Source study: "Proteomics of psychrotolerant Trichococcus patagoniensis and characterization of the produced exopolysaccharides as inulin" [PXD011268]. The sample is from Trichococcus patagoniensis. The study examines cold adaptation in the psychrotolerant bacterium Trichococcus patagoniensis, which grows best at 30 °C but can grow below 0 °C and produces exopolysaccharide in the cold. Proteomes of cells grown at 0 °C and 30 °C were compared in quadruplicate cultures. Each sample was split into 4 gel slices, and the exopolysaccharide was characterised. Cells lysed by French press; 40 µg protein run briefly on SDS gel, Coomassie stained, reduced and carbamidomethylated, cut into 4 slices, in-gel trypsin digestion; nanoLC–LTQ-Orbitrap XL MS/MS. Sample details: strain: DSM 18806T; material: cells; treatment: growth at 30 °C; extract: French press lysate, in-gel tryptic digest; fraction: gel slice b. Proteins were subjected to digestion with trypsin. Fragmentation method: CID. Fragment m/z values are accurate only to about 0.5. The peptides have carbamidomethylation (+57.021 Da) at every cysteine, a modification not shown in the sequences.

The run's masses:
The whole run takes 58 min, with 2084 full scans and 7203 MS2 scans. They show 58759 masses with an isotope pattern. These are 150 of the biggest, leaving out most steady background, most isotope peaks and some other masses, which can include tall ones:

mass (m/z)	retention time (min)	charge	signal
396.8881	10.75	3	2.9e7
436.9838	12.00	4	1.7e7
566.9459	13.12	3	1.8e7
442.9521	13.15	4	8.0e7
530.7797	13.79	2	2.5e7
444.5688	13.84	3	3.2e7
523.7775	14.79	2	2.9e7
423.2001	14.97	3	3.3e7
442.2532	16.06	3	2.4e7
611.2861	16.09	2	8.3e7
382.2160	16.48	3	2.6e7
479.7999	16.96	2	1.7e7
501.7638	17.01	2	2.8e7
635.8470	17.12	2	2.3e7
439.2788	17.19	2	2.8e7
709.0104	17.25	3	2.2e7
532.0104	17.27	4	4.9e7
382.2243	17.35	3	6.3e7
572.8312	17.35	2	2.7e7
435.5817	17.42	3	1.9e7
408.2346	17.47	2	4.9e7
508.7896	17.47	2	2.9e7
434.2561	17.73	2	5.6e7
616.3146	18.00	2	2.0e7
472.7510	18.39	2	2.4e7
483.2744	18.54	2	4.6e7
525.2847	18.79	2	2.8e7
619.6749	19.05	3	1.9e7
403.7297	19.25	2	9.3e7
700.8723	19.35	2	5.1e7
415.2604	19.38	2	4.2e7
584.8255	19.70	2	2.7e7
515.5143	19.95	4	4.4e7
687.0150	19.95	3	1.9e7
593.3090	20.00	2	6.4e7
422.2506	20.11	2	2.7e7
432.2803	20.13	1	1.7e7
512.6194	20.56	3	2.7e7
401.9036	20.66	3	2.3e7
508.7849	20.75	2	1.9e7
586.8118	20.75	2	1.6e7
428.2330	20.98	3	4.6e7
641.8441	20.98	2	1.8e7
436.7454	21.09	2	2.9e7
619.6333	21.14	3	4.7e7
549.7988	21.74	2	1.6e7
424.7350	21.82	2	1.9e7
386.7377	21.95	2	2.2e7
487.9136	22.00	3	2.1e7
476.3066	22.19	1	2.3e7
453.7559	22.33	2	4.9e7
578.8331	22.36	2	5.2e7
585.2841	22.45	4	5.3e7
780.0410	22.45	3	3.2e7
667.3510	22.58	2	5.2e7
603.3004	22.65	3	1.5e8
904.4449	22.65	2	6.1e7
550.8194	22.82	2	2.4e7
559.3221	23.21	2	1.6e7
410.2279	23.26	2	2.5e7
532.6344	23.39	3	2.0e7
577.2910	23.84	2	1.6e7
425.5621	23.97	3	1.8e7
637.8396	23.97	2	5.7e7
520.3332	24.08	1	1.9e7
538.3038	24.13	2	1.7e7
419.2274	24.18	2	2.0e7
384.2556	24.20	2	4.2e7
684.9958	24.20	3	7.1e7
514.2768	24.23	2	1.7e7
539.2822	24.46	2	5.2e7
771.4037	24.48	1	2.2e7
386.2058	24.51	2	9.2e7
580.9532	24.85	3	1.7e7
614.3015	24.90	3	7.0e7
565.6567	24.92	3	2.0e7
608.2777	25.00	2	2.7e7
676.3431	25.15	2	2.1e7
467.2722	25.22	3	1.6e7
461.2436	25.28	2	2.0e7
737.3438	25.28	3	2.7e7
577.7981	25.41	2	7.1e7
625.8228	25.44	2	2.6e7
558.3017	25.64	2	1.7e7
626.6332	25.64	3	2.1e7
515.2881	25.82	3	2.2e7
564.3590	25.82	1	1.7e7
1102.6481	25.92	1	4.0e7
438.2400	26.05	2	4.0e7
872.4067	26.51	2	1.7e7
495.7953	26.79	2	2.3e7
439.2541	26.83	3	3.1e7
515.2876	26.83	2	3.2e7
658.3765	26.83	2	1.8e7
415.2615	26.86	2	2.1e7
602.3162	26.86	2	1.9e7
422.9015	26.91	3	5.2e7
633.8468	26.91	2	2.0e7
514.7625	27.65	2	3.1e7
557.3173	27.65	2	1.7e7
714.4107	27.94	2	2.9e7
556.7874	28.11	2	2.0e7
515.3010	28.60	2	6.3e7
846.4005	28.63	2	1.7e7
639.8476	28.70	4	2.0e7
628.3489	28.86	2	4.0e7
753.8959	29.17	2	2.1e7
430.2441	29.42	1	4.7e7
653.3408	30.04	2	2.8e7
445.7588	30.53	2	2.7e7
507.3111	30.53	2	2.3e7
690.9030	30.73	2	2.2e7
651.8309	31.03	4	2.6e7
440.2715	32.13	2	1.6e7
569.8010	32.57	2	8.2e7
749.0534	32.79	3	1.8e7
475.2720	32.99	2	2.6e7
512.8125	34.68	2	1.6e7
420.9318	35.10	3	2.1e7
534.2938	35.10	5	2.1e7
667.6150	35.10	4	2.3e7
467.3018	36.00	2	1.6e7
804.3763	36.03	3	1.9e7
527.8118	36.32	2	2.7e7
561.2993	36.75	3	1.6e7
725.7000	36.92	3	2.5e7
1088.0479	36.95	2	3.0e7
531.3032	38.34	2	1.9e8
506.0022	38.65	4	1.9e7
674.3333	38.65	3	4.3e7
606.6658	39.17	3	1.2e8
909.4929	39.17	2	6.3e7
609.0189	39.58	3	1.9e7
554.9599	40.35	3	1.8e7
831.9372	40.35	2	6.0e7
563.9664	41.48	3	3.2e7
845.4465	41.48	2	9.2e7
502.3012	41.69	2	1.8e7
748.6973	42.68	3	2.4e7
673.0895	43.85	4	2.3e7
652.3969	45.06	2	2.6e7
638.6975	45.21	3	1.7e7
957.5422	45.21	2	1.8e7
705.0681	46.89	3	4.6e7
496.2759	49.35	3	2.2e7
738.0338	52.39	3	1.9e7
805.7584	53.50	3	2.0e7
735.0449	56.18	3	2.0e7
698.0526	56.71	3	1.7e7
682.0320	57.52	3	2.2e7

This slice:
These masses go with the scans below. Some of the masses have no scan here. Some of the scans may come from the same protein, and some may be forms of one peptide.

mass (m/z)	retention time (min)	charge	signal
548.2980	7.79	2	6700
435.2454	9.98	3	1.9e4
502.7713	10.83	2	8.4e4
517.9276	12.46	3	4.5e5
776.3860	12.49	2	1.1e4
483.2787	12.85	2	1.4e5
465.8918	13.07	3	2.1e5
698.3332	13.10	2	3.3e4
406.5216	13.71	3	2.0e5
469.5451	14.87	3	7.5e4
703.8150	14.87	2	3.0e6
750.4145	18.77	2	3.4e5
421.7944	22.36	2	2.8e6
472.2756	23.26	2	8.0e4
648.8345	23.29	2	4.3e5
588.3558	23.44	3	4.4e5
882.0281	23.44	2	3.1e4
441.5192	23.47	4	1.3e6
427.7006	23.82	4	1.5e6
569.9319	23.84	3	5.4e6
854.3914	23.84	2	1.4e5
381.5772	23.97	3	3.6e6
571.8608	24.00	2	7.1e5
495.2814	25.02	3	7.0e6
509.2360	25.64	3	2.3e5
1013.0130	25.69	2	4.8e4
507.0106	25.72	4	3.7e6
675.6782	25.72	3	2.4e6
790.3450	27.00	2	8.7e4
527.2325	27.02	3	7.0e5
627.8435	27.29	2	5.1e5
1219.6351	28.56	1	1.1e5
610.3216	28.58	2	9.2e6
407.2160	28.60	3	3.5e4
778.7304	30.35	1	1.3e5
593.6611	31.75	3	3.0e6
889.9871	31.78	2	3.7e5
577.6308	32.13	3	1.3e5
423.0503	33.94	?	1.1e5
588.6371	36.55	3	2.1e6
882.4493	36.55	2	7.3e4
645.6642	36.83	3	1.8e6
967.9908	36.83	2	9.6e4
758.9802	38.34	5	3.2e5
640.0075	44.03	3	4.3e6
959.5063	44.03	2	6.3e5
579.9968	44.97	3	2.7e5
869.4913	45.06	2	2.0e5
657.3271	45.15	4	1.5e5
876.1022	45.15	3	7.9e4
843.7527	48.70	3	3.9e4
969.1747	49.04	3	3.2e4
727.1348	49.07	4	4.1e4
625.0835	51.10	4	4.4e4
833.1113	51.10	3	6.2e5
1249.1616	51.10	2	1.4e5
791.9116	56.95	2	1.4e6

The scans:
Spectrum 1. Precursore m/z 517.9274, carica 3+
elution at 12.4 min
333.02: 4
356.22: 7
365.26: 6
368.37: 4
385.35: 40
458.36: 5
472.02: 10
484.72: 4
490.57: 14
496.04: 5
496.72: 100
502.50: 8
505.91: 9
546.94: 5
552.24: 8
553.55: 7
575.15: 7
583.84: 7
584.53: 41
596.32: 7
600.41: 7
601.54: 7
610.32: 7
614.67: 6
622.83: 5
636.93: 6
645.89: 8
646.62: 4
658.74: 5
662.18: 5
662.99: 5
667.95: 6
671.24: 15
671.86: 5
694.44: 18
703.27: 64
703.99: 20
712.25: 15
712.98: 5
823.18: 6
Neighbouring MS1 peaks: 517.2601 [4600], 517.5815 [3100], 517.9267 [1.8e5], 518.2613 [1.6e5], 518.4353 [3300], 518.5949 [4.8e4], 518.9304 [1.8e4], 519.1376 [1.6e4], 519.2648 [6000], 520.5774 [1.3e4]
Annotated peaks: 333.02 y3; 365.26 b6^2+; 385.35 b3; 472.02 b4; 584.53 y10^2+; 600.41 b5; 610.32 b10^2+; 645.89 b11^2+; 694.44 b12-18^2+; 703.27 b12^2+; 712.25 b6-17
First choice: RLDSKEM[Oxidation]ETLADK - 99%

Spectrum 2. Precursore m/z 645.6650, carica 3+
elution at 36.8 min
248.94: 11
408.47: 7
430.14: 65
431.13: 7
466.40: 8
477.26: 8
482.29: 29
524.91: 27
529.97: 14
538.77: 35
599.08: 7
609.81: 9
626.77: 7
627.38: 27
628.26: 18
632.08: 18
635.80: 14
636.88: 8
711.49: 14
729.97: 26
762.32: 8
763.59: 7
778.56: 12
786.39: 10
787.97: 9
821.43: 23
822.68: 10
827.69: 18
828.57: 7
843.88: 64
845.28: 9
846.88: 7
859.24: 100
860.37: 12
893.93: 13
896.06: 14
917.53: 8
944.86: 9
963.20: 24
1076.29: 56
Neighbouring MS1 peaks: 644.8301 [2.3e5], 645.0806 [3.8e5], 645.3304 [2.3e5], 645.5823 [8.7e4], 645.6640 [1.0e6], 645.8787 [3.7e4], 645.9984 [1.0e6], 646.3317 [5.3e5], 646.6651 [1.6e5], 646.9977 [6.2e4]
Annotated peaks: 248.94 b2; 408.47 b8-18^2+; 430.14 y7^2+; 477.26 b4; 482.29 b9^2+; 538.77 b10^2+; 599.08 y5; 729.97 y13^2+; 762.32 y6; 786.39 y14^2+; 843.88 y15^2+; 846.88 b15^2+; 859.24 y7; 860.37 y7 13C; 917.53 y16^2+; 963.20 b9; 1076.29 b10
First choice: TM[Oxidation]DIGGDKELPYLELPK - 99%

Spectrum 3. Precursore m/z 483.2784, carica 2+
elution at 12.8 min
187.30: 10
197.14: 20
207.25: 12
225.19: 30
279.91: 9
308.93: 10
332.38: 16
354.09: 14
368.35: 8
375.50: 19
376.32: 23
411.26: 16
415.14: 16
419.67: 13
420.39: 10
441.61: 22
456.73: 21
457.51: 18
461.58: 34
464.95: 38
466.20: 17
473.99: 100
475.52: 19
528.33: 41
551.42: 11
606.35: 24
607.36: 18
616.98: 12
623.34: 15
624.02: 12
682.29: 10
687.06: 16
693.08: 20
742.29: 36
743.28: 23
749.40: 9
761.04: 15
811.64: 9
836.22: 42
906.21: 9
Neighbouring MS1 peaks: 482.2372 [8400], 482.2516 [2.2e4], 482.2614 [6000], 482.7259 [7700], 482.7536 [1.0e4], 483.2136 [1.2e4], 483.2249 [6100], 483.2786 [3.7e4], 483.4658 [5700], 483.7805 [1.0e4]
Annotated peaks: none made
First choice: not identified

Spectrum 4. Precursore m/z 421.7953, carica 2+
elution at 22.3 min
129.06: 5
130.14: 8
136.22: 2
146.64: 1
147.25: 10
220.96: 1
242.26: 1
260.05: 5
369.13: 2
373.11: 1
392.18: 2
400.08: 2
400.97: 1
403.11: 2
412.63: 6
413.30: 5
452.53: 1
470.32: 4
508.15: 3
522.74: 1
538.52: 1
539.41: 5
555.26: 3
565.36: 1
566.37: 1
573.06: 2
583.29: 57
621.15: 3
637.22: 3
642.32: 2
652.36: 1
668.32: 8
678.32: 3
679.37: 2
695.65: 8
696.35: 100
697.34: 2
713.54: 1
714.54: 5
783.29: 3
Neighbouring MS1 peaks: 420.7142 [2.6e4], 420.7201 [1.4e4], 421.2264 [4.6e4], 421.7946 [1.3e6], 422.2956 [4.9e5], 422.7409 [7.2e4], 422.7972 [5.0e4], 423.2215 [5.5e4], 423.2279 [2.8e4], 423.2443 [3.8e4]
Annotated peaks: 147.25 y1; 260.05 y2; 369.13 b3; 470.32 b4; 583.29 b5; 668.32 y6-18; 678.32 b6-18; 696.35 b6; 697.34 b6 13C
First choice: RIVTLLK - 95%

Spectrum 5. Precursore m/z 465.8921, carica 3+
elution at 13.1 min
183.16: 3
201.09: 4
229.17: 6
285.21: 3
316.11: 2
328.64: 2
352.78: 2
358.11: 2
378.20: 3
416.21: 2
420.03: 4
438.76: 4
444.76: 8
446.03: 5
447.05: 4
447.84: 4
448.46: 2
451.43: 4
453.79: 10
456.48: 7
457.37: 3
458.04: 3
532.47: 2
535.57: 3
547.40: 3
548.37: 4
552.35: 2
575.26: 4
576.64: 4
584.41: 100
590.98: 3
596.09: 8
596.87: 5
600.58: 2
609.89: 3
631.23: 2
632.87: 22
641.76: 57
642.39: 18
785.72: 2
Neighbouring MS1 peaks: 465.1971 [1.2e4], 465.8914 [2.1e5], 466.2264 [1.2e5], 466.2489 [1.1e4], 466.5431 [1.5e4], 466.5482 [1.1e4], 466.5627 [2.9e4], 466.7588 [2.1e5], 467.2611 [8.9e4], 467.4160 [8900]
Annotated peaks: 201.09 a2; 229.17 b2; 547.40 y5; 584.41 y10^2+; 632.87 y11-18^2+; 641.76 y11^2+
First choice: LDSKEM[Oxidation]ETLADK - 98%

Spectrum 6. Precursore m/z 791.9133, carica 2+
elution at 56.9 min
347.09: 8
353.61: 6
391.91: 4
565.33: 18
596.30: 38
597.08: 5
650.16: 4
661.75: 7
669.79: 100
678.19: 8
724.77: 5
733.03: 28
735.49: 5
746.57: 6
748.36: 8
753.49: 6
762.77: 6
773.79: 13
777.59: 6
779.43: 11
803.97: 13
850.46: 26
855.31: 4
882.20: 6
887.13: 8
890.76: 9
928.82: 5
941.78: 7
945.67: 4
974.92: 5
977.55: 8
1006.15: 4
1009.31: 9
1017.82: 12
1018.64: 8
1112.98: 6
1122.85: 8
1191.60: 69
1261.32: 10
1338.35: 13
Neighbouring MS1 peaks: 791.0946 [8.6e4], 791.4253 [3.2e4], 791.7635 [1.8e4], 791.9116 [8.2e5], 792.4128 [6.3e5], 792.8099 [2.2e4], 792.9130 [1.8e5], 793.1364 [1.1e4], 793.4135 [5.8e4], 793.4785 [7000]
Annotated peaks: 565.33 y4; 596.30 y10^2+; 669.79 y11^2+; 678.19 y5; 733.03 b6; 735.49 y12^2+; 779.43 y6; 850.46 y7; 1191.60 y10; 1261.32 b11; 1338.35 y11
First choice: IMFPMIATLNEFR - 99%

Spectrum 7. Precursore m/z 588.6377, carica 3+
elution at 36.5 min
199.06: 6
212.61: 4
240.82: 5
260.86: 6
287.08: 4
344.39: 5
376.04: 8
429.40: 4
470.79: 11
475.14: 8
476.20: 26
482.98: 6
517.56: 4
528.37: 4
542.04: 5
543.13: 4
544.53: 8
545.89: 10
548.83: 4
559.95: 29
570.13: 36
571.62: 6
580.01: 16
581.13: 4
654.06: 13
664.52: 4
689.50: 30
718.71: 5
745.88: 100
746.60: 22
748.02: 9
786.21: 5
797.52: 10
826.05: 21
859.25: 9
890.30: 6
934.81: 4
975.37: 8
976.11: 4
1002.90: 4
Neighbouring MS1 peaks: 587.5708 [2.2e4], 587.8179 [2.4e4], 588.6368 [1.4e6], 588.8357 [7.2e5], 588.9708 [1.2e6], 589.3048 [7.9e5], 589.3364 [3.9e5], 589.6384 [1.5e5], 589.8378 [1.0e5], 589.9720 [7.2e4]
Annotated peaks: 476.20 y7^2+; 654.06 y10^2+; 689.50 y11^2+; 745.88 y12^2+; 826.05 y13^2+
First choice: ICLAEPEMFRTQLR - 90%

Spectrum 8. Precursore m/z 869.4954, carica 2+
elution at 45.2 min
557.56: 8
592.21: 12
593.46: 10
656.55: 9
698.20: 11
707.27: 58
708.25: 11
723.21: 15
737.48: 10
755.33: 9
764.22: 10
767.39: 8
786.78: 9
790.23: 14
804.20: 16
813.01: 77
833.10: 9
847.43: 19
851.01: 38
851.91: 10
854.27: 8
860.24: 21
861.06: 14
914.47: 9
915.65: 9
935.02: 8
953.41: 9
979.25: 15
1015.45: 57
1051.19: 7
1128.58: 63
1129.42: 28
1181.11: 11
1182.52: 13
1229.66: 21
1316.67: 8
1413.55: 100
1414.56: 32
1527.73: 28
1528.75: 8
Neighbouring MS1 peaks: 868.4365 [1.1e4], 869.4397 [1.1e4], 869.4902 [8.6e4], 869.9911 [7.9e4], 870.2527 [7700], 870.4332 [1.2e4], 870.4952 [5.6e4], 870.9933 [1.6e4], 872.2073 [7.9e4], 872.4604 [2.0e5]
Annotated peaks: 592.21 b6-18; 656.55 y6; 707.27 y13^2+; 723.21 b7; 764.22 y14^2+; 767.39 y7-18; 813.01 y15^2+; 860.24 p-18^2+; 914.47 y8; 953.41 b9; 1015.45 y9; 1128.58 y10; 1129.42 y10 13C; 1229.66 y11; 1316.67 y12; 1413.55 y13; 1414.56 y13 13C; 1527.73 y14; 1528.75 y14 13C
First choice: IPNPSTITEEVIVVAR - 99%

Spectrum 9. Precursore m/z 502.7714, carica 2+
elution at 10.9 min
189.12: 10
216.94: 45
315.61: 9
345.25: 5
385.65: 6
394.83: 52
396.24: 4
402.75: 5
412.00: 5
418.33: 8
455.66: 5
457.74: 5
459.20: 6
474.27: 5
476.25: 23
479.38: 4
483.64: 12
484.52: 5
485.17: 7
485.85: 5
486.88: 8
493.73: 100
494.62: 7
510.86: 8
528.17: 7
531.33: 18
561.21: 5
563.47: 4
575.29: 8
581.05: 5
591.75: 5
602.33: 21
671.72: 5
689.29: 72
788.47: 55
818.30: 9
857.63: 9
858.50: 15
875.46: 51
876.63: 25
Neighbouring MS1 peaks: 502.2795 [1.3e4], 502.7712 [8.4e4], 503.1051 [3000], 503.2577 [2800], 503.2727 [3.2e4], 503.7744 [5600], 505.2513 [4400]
Annotated peaks: 189.12 a2; 216.94 b2; 345.25 y6^2+; 394.83 y7^2+; 418.33 y3; 474.27 b5; 493.73 p-18^2+; 531.33 y4; 602.33 y5; 689.29 y6; 788.47 y7; 858.50 b8
First choice: SEVSAIRDK - 99%

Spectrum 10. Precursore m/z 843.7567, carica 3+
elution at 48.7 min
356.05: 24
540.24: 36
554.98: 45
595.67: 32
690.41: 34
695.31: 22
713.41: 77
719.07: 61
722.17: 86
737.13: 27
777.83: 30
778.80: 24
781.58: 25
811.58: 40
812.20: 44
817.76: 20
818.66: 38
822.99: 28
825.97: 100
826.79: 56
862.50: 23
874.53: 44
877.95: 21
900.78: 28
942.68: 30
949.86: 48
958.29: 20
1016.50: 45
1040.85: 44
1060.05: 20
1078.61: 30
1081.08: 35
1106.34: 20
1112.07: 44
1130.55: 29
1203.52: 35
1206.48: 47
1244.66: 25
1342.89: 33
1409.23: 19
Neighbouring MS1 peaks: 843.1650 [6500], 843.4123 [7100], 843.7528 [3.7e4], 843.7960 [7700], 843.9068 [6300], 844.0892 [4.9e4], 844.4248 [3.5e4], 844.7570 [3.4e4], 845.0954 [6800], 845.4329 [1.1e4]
Annotated peaks: 777.83 b14^2+; 817.76 y14-18^2+ or y14-17^2+
First choice: YGFIGQVLAYDPETQMATIQQR - 60%

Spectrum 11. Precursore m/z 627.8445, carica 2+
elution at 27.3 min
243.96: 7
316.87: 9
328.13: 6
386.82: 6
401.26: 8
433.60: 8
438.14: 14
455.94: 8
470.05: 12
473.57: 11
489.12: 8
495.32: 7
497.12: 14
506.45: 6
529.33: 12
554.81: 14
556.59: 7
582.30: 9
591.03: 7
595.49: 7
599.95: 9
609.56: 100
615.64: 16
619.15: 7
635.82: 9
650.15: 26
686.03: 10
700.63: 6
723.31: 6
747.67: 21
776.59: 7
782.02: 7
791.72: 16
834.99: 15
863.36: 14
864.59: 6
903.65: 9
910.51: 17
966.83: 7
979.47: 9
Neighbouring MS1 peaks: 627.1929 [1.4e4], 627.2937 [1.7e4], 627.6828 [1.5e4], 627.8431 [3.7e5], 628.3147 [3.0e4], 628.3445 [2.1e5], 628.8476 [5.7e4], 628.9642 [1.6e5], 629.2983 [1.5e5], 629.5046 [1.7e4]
Annotated peaks: 243.96 b2; 328.13 b3-17; 455.94 y8^2+; 506.45 y9^2+; 910.51 y8
First choice: ENTPLLNANIR - 40%

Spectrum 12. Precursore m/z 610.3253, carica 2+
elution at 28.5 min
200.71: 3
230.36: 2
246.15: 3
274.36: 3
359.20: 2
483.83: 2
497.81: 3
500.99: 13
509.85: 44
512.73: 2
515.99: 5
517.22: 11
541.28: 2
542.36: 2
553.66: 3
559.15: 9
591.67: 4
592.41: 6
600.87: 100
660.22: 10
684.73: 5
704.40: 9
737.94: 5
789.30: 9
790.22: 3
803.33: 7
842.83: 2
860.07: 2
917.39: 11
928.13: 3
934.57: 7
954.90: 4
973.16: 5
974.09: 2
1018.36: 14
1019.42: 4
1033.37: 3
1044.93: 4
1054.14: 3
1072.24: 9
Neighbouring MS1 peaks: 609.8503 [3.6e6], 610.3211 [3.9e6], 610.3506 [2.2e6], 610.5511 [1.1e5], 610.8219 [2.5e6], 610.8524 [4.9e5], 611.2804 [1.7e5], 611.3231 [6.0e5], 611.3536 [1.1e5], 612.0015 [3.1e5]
Annotated peaks: 274.36 y2; 517.22 y9^2+; 600.87 p-18^2+; 704.40 y6; 803.33 y7; 917.39 y8-17; 934.57 y8; 1033.37 y9
First choice: SVVMVDDSIVR - 98%

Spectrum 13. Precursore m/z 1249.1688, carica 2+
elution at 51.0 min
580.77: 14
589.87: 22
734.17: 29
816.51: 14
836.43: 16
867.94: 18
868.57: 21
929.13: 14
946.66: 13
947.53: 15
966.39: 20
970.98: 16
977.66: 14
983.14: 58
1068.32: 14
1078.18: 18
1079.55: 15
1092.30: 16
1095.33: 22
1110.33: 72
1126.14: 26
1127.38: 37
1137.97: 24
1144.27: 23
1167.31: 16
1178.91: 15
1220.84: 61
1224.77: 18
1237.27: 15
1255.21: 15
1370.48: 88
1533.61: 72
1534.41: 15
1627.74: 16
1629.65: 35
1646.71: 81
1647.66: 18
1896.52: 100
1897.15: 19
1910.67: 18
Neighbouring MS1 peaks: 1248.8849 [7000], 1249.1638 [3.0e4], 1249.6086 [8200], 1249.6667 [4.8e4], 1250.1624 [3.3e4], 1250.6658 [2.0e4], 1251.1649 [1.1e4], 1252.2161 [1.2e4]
Annotated peaks: 868.57 y8; 1110.33 b9-17; 1127.38 b9; 1237.27 b10-18; 1255.21 b10; 1370.48 y12; 1533.61 y13; 1534.41 y13 13C; 1629.65 b13; 1646.71 y14; 1647.66 y14 13C; 1910.67 b16
First choice: MNQQVSYLYQPYNPAILTLIK - 90%

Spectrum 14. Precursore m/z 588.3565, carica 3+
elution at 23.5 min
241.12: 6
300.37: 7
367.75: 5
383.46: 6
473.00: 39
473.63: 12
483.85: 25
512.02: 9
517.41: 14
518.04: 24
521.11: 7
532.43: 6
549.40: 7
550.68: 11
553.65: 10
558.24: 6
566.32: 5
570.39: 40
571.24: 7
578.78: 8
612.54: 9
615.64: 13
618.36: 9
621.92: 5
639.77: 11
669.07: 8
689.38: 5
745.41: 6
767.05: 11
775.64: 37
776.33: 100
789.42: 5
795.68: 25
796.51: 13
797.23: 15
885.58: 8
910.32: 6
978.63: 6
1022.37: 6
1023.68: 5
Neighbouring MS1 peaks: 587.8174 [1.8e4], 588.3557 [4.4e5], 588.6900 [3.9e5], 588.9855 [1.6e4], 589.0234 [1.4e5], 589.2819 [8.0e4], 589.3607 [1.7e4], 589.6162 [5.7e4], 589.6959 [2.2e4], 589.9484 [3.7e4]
Annotated peaks: 483.85 y9^2+ or y13^3+; 517.41 y14^3+; 550.68 y15^3+; 553.65 b11-18^2+; 612.54 y11^2+; 618.36 b12-18^2+; 669.07 y12^2+; 745.41 b14^2+; 767.05 y6 or y14-18^2+; 776.33 y14^2+; 797.23 b7
First choice: IVTLLKEAGAKEVHVR - 90%

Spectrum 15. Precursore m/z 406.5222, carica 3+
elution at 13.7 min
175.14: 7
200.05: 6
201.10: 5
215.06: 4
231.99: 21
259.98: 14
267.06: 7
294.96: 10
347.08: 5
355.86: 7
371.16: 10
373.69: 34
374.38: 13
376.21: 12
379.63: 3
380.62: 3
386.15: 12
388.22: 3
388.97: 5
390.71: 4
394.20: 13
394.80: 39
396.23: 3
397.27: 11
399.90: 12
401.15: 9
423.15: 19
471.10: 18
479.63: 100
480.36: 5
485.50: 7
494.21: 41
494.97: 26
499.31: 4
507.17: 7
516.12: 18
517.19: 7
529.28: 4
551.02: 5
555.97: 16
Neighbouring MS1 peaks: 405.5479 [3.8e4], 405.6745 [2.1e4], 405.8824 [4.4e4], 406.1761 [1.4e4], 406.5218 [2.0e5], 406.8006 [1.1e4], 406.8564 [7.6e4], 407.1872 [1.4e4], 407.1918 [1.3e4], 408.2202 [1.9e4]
Annotated peaks: 175.14 y1; 231.99 a2; 259.98 b2; 376.21 y3; 423.15 y7^2+; 479.63 y8^2+; 507.17 y4; 529.28 y9^2+
First choice: CVLSNHMSNR - 99%

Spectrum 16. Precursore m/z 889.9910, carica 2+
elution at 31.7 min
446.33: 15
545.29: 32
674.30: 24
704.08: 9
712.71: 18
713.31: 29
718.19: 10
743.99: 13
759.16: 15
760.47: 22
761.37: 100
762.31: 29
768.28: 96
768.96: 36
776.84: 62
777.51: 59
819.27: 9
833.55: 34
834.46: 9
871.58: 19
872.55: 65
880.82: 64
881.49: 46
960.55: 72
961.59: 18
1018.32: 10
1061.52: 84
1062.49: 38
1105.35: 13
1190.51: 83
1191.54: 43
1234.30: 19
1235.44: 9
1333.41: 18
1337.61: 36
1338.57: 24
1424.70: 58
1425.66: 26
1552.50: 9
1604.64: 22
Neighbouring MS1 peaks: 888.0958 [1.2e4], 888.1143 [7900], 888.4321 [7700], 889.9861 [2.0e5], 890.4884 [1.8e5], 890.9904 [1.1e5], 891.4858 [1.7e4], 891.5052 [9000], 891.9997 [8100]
Annotated peaks: 446.33 y4; 545.29 y5; 674.30 y6; 713.31 y13^2+; 718.19 b6; 761.37 y7; 762.31 y7 13C; 776.84 y14^2+; 819.27 b7; 833.55 y15^2+; 880.82 p-18^2+; 960.55 y9; 961.59 y9 13C; 1061.52 y10; 1062.49 y10 13C; 1190.51 y11; 1191.54 y11 13C; 1337.61 y12; 1338.57 y12 13C; 1424.70 y13; 1425.66 y13 13C; 1604.64 b15
First choice: LLQSFETAKSEVSAIR - 99%

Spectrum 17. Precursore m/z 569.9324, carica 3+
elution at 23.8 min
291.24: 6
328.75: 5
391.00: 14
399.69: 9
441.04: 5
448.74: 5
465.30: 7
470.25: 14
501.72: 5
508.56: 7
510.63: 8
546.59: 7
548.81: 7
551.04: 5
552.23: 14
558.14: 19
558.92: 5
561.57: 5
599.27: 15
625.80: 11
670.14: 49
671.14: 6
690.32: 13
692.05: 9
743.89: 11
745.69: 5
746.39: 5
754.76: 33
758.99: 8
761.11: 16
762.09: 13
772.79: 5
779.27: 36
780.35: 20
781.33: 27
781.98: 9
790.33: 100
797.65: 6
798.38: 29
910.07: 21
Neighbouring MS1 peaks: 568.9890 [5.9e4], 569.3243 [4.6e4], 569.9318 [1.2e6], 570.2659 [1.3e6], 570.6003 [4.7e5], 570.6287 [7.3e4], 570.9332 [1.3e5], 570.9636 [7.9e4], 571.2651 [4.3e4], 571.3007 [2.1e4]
Annotated peaks: 399.69 y6^2+; 441.04 b4-17; 465.30 y7^2+; 470.25 y3; 508.56 y8^2+; 510.63 b9-18^2+; 552.23 y9^2+; 599.27 y4; 625.80 y10^2+; 670.14 y5; 671.14 y5 13C; 690.32 y11^2+; 692.05 b6; 754.76 y12^2+; 779.27 b7; 780.35 b7 13C; 790.33 y13^2+; 798.38 y6
First choice: KAEEFSSMQAEWHK - 99%

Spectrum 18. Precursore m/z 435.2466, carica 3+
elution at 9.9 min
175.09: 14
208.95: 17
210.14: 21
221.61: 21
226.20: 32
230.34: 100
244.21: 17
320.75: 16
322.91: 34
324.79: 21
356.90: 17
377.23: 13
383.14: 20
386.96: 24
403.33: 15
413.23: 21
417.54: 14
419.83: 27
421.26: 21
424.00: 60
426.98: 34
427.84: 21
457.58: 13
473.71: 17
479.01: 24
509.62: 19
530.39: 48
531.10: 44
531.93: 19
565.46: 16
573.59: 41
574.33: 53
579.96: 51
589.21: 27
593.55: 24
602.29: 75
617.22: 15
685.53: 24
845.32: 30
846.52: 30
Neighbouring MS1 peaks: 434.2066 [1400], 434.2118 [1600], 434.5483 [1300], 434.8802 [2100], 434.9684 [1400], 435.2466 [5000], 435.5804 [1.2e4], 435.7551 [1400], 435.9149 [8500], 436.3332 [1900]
Annotated peaks: none made
First choice: no confident match

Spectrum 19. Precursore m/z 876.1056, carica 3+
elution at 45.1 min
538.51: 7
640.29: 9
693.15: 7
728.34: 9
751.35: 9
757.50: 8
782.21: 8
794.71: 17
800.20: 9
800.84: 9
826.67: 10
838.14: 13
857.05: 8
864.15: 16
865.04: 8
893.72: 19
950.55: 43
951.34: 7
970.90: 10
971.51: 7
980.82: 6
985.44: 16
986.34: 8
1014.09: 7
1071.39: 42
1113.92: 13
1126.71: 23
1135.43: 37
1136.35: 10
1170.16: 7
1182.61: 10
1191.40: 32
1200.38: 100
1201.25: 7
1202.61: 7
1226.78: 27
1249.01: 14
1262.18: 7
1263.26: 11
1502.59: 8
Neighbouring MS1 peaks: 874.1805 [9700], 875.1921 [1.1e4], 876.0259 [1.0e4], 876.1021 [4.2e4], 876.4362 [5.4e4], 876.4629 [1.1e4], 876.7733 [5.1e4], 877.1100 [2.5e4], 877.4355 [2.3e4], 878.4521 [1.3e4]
Annotated peaks: 538.51 y4; 640.29 b6-17; 728.34 b7; 751.35 y13^2+; 757.50 y20^3+; 800.84 y21^3+ or b15-17^2+; 838.14 y22^3+; 893.72 y15^2+; 970.90 b18-17^2+ or b18-18^2+; 971.51 b9-17; 985.44 y17^2+; 1014.09 y18^2+; 1071.39 y19^2+; 1113.92 b20^2+; 1126.71 y20-18^2+; 1135.43 y20^2+; 1170.16 b21^2+; 1200.38 y21^2+; 1226.78 y10 or b22^2+
First choice: NLEENGAIFHSTSDTEVLMHLIR - 99%

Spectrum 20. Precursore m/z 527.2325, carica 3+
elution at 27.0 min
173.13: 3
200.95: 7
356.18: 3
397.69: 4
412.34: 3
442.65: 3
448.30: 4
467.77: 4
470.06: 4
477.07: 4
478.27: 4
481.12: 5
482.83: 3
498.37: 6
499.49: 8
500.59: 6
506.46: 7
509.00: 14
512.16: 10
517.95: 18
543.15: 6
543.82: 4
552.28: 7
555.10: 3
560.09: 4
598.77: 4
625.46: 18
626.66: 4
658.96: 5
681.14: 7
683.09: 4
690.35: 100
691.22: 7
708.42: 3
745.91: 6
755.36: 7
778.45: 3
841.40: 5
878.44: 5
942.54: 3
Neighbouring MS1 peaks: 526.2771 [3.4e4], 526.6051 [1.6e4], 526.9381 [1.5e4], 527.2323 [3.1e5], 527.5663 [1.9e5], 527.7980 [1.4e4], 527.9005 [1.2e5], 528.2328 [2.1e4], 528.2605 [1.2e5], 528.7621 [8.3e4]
Relative to scan 17, this peptide measures about 128.10 Da lighter. Recurring here: scan 17's y8^2+, y9^2+, y10^2+ and y11^2+.
Annotated peaks: 173.13 a2; 200.95 b2; 477.07 b4; 509.00 y8^2+; 552.28 y9^2+; 625.46 y10^2+; 690.35 y11^2+
First choice: AEEFSSMQAEWHK - 90%

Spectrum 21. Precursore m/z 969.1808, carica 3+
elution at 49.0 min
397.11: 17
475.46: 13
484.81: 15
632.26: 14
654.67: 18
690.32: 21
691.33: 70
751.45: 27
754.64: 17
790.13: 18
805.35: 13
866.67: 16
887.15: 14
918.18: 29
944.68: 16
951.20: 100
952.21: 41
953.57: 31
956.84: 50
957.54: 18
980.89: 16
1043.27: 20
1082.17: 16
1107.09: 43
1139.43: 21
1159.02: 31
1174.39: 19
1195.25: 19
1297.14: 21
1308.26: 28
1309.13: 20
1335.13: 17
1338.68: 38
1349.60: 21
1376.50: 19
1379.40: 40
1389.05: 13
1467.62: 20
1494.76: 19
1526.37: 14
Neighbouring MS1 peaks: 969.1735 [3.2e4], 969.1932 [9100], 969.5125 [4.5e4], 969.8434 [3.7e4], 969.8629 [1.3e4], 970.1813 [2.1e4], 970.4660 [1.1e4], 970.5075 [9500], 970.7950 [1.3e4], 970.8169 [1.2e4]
Annotated peaks: 484.81 y8^2+; 654.67 y11^2+; 690.32 y6 or y12^2+; 805.35 y7; 951.20 y8-17; 952.21 y8-17 13C; 1159.02 b21^2+; 1195.25 y10; 1297.14 y23^2+; 1308.26 y11 or b24^2+; 1338.68 b12; 1379.40 y12
First choice: LQAINVEVIKETSTALNLYDTDAIDR - 90%

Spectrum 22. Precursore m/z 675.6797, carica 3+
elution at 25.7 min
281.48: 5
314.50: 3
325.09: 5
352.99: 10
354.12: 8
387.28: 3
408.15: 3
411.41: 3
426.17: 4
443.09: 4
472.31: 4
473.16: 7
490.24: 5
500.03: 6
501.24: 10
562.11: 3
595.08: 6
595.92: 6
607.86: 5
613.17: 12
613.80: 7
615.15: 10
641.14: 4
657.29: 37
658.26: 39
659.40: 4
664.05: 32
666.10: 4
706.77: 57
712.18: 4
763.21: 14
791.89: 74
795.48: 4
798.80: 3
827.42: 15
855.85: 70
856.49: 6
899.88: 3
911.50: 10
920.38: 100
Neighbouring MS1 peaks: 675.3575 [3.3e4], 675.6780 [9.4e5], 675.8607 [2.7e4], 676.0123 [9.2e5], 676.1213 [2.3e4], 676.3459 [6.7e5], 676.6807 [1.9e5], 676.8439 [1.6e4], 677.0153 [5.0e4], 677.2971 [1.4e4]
Annotated peaks: 411.41 y3; 426.17 b5-17; 443.09 b5; 613.17 b7; 613.80 y10^2+; 657.29 y11^2+; 706.77 y12^2+; 763.21 y13^2+; 791.89 y14^2+; 827.42 y15^2+; 855.85 y16^2+; 911.50 y17-18^2+; 920.38 y17^2+
First choice: GQEGAGIVSCDEGKLLVHR - 99%

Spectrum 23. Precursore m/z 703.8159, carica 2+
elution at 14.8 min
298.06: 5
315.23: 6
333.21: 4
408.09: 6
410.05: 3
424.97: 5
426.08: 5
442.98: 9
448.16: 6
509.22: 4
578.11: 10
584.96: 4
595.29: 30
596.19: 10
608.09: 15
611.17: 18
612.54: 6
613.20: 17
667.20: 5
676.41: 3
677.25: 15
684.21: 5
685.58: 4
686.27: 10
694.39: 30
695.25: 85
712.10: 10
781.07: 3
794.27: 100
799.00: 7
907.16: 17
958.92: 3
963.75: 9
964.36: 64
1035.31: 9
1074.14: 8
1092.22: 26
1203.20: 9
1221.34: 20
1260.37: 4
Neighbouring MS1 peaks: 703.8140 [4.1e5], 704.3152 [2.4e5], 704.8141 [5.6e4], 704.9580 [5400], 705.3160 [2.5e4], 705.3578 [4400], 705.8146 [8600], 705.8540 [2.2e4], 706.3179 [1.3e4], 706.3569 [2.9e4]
Compared with scan 22, the neutral mass is about 618.40 Da lighter. Recurring here: scan 22's b5 and b7. Shifted by that mass, divided by the ion's charge: that scan's y17^2+ to 611.17 (y12^2+ here).
Annotated peaks: 298.06 b3-17; 333.21 y3; 424.97 b5-18; 426.08 b5-17; 442.98 b5; 448.16 y4; 509.22 y10-18^2+; 595.29 b7-18; 596.19 b7-18 13C; 608.09 y5; 611.17 y12^2+; 613.20 b7; 684.21 a8; 694.39 p-18^2+; 712.10 b8; 781.07 b9-18; 794.27 y7; 799.00 b9; 907.16 y8; 964.36 y9; 1035.31 y10; 1074.14 b11; 1092.22 y11; 1203.20 b12; 1221.34 y12; 1260.37 b13
First choice: GQEGAGIVSCDEGK - 99%

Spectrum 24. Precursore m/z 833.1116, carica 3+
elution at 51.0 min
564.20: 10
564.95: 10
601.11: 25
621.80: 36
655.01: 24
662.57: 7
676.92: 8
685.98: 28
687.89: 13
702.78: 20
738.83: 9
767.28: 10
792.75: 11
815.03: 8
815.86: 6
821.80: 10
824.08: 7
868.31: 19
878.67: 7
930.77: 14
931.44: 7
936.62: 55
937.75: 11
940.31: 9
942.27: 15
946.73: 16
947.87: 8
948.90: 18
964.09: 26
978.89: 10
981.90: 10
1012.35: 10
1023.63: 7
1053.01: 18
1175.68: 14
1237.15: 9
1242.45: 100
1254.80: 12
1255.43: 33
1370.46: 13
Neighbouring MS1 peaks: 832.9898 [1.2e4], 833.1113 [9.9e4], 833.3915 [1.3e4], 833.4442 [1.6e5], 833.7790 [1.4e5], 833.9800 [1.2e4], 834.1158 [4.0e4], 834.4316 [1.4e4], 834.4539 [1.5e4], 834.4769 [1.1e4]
The same neutral mass as scan 13, in a different charge state and at about the same time. The peaks in common include that scan's b10, y8 and y12.
Annotated peaks: 564.20 y10-18^2+ or b9^2+; 601.11 b5; 621.80 y11^2+; 685.98 y12^2+; 687.89 b6; 767.28 y13^2+; 824.08 y14^2+; 868.31 y8; 946.73 b16-18^2+; 948.90 y16^2+; 964.09 b8; 1012.35 b17^2+; 1175.68 b20^2+; 1242.45 y11; 1255.43 b10; 1370.46 y12
First choice: MNQQVSYLYQPYNPAILTLIK - 90%

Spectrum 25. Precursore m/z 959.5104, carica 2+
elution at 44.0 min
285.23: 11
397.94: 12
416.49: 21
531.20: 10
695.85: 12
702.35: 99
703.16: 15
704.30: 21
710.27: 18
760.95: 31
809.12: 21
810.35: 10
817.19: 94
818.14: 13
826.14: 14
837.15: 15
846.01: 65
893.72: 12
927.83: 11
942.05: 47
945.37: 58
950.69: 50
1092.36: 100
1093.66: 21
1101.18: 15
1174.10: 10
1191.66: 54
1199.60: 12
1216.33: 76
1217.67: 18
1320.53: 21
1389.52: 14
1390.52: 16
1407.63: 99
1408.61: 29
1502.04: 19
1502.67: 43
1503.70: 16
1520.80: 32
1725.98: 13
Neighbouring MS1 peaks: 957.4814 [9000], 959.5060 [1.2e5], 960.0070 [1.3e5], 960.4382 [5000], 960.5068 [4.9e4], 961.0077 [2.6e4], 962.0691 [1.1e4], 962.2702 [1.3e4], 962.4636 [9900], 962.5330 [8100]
Annotated peaks: 285.23 b3; 416.49 y3; 531.20 y4; 702.35 y6; 703.16 y6 13C; 704.30 y12^2+; 710.27 b7-17; 760.95 y13^2+; 817.19 y7; 818.14 y7 13C; 837.15 y15-18^2+; 846.01 y15^2+; 945.37 y8; 950.69 p-18^2+; 1092.36 y9; 1191.66 y10; 1199.60 b11-17; 1216.33 b11; 1320.53 y11; 1389.52 y12-18; 1390.52 y12-17; 1407.63 y12; 1408.61 y12 13C; 1502.67 b14; 1503.70 b14 13C; 1520.80 y13; 1725.98 b16-18
First choice: NLGLISEVFKDGNDLQR - 99%

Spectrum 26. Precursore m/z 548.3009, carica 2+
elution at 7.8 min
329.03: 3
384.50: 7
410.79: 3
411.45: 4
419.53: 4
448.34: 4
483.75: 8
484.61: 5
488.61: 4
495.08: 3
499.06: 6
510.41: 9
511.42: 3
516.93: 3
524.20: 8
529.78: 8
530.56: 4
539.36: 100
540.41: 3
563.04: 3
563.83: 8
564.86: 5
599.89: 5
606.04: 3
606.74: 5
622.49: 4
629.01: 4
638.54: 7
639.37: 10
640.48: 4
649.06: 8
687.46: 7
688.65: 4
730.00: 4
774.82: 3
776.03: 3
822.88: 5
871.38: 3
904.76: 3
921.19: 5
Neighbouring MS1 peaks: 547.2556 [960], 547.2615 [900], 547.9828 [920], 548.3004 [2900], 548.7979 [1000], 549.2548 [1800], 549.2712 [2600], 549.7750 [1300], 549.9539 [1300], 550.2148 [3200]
Annotated peaks: 411.45 y3; 510.41 y4; 511.42 y4 13C; 539.36 p-18^2+; 622.49 y5-17; 639.37 y5; 640.48 y5 13C
First choice: EAGAKEVHVR - 99%

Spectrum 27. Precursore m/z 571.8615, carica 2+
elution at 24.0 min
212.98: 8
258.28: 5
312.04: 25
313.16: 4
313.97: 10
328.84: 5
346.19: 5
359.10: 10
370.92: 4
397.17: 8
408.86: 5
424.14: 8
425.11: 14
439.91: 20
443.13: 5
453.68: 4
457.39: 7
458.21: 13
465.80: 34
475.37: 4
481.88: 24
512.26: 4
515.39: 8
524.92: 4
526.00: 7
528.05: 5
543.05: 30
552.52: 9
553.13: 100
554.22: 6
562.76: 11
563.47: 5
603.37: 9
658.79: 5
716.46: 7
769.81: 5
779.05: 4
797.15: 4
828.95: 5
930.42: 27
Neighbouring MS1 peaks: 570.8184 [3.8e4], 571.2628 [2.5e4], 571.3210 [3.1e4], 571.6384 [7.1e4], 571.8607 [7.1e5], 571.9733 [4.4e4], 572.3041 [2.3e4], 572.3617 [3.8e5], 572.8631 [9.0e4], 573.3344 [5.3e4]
Annotated peaks: 212.98 b2; 313.97 b3; 346.19 y4; 359.10 y7^2+; 458.21 y5-17; 465.80 y9^2+; 475.37 y5; 512.26 a5; 515.39 y10^2+; 562.76 p-18^2+; 603.37 y6; 716.46 y7; 930.42 y9
First choice: IVTLLKEAGAK - 99%

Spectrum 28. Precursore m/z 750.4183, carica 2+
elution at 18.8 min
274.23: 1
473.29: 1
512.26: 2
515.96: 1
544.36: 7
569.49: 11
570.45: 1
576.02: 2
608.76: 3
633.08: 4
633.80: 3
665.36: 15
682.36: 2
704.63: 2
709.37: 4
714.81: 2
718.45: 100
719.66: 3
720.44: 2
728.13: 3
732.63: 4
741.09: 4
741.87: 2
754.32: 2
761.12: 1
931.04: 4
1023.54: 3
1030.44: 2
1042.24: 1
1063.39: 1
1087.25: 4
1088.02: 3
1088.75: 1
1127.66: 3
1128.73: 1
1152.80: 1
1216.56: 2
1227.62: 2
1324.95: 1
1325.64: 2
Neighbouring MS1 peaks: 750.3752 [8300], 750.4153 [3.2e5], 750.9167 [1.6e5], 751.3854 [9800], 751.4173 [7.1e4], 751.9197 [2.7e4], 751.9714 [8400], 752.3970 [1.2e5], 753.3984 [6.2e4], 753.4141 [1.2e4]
Annotated peaks: 544.36 y10^2+; 569.49 y5; 570.45 y5 13C; 608.76 y11^2+; 665.36 y12^2+; 728.13 b7-18; 1127.66 b11; 1128.73 b11 13C; 1216.56 y11; 1325.64 b13
First choice: AVLEGM[Oxidation]EGKPVVVR - 99%

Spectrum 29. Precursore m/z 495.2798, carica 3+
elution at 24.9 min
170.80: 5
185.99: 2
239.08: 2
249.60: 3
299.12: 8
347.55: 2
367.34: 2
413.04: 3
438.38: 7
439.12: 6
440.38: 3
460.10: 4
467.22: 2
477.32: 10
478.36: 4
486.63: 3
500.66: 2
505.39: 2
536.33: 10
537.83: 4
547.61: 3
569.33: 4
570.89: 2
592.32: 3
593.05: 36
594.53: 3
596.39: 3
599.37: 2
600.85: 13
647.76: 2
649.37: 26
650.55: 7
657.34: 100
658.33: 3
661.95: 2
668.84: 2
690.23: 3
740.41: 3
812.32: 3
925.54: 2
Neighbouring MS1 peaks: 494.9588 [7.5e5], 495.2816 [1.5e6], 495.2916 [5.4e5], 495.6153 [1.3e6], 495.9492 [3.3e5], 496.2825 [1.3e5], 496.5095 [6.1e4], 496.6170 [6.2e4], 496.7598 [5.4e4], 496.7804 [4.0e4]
Relative to scan 28, the neutral mass is about 16.00 Da lighter. The peaks in common include scan 28's y5. Shifted by that mass, divided by the ion's charge: that scan's y10^2+ to 536.33, y11^2+ to 600.85, y12^2+ to 657.34.
Annotated peaks: 170.80 b2; 413.04 b4; 536.33 y10^2+; 569.33 y5; 600.85 y11^2+; 657.34 y12^2+
First choice: AVLEGMEGKPVVVR - 60%

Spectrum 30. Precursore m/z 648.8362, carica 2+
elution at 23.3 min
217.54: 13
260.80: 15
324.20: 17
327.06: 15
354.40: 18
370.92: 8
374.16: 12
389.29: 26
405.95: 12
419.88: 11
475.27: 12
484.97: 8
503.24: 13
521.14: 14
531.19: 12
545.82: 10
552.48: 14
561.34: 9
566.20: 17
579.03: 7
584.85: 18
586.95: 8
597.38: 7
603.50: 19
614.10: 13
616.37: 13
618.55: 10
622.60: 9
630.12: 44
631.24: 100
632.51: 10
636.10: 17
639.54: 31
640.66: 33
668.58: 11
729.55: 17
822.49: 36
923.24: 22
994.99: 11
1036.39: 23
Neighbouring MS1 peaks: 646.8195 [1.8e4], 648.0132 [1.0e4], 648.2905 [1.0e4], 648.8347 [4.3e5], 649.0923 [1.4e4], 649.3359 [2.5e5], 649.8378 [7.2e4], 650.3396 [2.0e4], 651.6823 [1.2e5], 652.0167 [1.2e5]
Annotated peaks: 260.80 b2; 374.16 y3 or b3; 475.27 b4; 636.10 y5; 639.54 p-18^2+; 640.66 p-17^2+; 822.49 y7; 923.24 y8 or b8; 1036.39 y9
First choice: M[Oxidation]ILTGEYVAQR - 99%

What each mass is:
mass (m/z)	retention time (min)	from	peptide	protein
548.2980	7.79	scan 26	EAGAKEVHVR	purF
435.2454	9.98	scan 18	not assigned	-
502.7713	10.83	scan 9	SEVSAIRDK	Phosphoenolpyruvate-protein phosphotransferase (A0A2T5IR09)
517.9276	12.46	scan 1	RLDSKEM[Oxidation]ETLADK	Phosphoenolpyruvate-protein phosphotransferase (A0A2T5IR09)
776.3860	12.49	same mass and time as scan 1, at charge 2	RLDSKEM[Oxidation]ETLADK	Phosphoenolpyruvate-protein phosphotransferase (A0A2T5IR09)
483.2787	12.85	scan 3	not assigned	-
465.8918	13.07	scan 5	LDSKEM[Oxidation]ETLADK	Phosphoenolpyruvate-protein phosphotransferase (A0A2T5IR09)
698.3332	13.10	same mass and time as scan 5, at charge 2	LDSKEM[Oxidation]ETLADK	Phosphoenolpyruvate-protein phosphotransferase (A0A2T5IR09)
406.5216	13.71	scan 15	CVLSNHMSNR	Putative protease (A0A2T5IPK9)
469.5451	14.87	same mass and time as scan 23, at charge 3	GQEGAGIVSCDEGK	purF
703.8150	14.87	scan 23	GQEGAGIVSCDEGK	purF
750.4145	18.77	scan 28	AVLEGM[Oxidation]EGKPVVVR	Phosphoenolpyruvate-protein phosphotransferase (A0A2T5IR09)
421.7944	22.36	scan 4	RIVTLLK	purF
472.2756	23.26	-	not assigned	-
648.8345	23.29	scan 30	M[Oxidation]ILTGEYVAQR	Oligopeptide transport system substrate-binding protein (A0A2T5IKW5)
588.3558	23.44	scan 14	IVTLLKEAGAKEVHVR	purF
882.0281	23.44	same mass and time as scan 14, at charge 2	IVTLLKEAGAKEVHVR	purF
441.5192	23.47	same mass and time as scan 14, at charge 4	IVTLLKEAGAKEVHVR	purF
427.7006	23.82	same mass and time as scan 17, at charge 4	KAEEFSSMQAEWHK	Phosphoenolpyruvate-protein phosphotransferase (A0A2T5IR09)
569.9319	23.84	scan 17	KAEEFSSMQAEWHK	Phosphoenolpyruvate-protein phosphotransferase (A0A2T5IR09)
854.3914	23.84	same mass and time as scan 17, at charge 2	KAEEFSSMQAEWHK	Phosphoenolpyruvate-protein phosphotransferase (A0A2T5IR09)
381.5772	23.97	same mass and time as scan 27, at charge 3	IVTLLKEAGAK	purF
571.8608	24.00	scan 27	IVTLLKEAGAK	purF
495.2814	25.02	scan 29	AVLEGMEGKPVVVR (uncertain)	Phosphoenolpyruvate-protein phosphotransferase (A0A2T5IR09), if the peptide is right
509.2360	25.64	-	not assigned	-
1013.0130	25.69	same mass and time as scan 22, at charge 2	GQEGAGIVSCDEGKLLVHR	purF
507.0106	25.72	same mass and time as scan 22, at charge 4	GQEGAGIVSCDEGKLLVHR	purF
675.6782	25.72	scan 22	GQEGAGIVSCDEGKLLVHR	purF
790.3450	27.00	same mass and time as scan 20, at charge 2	AEEFSSMQAEWHK	Phosphoenolpyruvate-protein phosphotransferase (A0A2T5IR09)
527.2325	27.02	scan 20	AEEFSSMQAEWHK	Phosphoenolpyruvate-protein phosphotransferase (A0A2T5IR09)
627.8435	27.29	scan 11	ENTPLLNANIR (only a guess)	Oligopeptide transport system substrate-binding protein (A0A2T5IKW5), if the peptide is right
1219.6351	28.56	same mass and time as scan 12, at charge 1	SVVMVDDSIVR	purF
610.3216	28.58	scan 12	SVVMVDDSIVR	purF
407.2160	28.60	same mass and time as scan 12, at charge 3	SVVMVDDSIVR	purF
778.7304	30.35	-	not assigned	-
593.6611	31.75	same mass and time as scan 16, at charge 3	LLQSFETAKSEVSAIR	Phosphoenolpyruvate-protein phosphotransferase (A0A2T5IR09)
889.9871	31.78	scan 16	LLQSFETAKSEVSAIR	Phosphoenolpyruvate-protein phosphotransferase (A0A2T5IR09)
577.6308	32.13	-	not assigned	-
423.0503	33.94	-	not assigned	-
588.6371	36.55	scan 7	ICLAEPEMFRTQLR	Phosphoenolpyruvate-protein phosphotransferase (A0A2T5IR09)
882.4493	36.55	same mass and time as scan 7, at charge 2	ICLAEPEMFRTQLR	Phosphoenolpyruvate-protein phosphotransferase (A0A2T5IR09)
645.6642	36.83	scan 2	TM[Oxidation]DIGGDKELPYLELPK	Phosphoenolpyruvate-protein phosphotransferase (A0A2T5IR09)
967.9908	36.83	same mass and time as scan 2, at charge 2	TM[Oxidation]DIGGDKELPYLELPK	Phosphoenolpyruvate-protein phosphotransferase (A0A2T5IR09)
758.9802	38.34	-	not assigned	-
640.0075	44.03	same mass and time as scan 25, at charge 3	NLGLISEVFKDGNDLQR	purF
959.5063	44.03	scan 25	NLGLISEVFKDGNDLQR	purF
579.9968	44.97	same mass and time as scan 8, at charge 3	IPNPSTITEEVIVVAR	Phosphoenolpyruvate-protein phosphotransferase (A0A2T5IR09)
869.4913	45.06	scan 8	IPNPSTITEEVIVVAR	Phosphoenolpyruvate-protein phosphotransferase (A0A2T5IR09)
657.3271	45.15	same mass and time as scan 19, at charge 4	NLEENGAIFHSTSDTEVLMHLIR	purF
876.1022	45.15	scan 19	NLEENGAIFHSTSDTEVLMHLIR	purF
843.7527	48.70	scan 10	YGFIGQVLAYDPETQMATIQQR (uncertain)	Putative protease (A0A2T5IPK9), if the peptide is right
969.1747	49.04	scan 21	LQAINVEVIKETSTALNLYDTDAIDR	Oligopeptide transport system substrate-binding protein (A0A2T5IKW5)
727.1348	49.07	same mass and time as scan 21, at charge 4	LQAINVEVIKETSTALNLYDTDAIDR	Oligopeptide transport system substrate-binding protein (A0A2T5IKW5)
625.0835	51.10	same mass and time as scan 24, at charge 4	MNQQVSYLYQPYNPAILTLIK	Phosphoenolpyruvate-protein phosphotransferase (A0A2T5IR09)
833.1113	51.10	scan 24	MNQQVSYLYQPYNPAILTLIK	Phosphoenolpyruvate-protein phosphotransferase (A0A2T5IR09)
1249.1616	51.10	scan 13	MNQQVSYLYQPYNPAILTLIK	Phosphoenolpyruvate-protein phosphotransferase (A0A2T5IR09)
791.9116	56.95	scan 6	IMFPMIATLNEFR	Phosphoenolpyruvate-protein phosphotransferase (A0A2T5IR09)

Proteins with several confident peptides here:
- Scans 1, 2, 5, 6, 7, 8, 9, 13, 16, 17, 20, 24 and 28: 12 peptides of Phosphoenolpyruvate-protein phosphotransferase (C8U37_10192, A0A2T5IR09). These scans cover residues 44-61, 148-163, 244-257, 321-351, 364-377, 390-402, 468-488 and 541-553 of its 577 residues. Scan 29 may belong here too.
- Scans 4, 12, 14, 19, 22, 23, 25, 26 and 27: 9 peptides of Amidophosphoribosyltransferase (purF, A0A2T5IIH2). These scans cover residues 38-73, 125-147, 353-363 and 369-385 of its 486 residues.
- Scans 21 and 30: 2 peptides of Oligopeptide transport system substrate-binding protein (C8U37_10833, A0A2T5IKW5). These scans cover residues 251-287 of its 558 residues. Scan 11 may belong here too.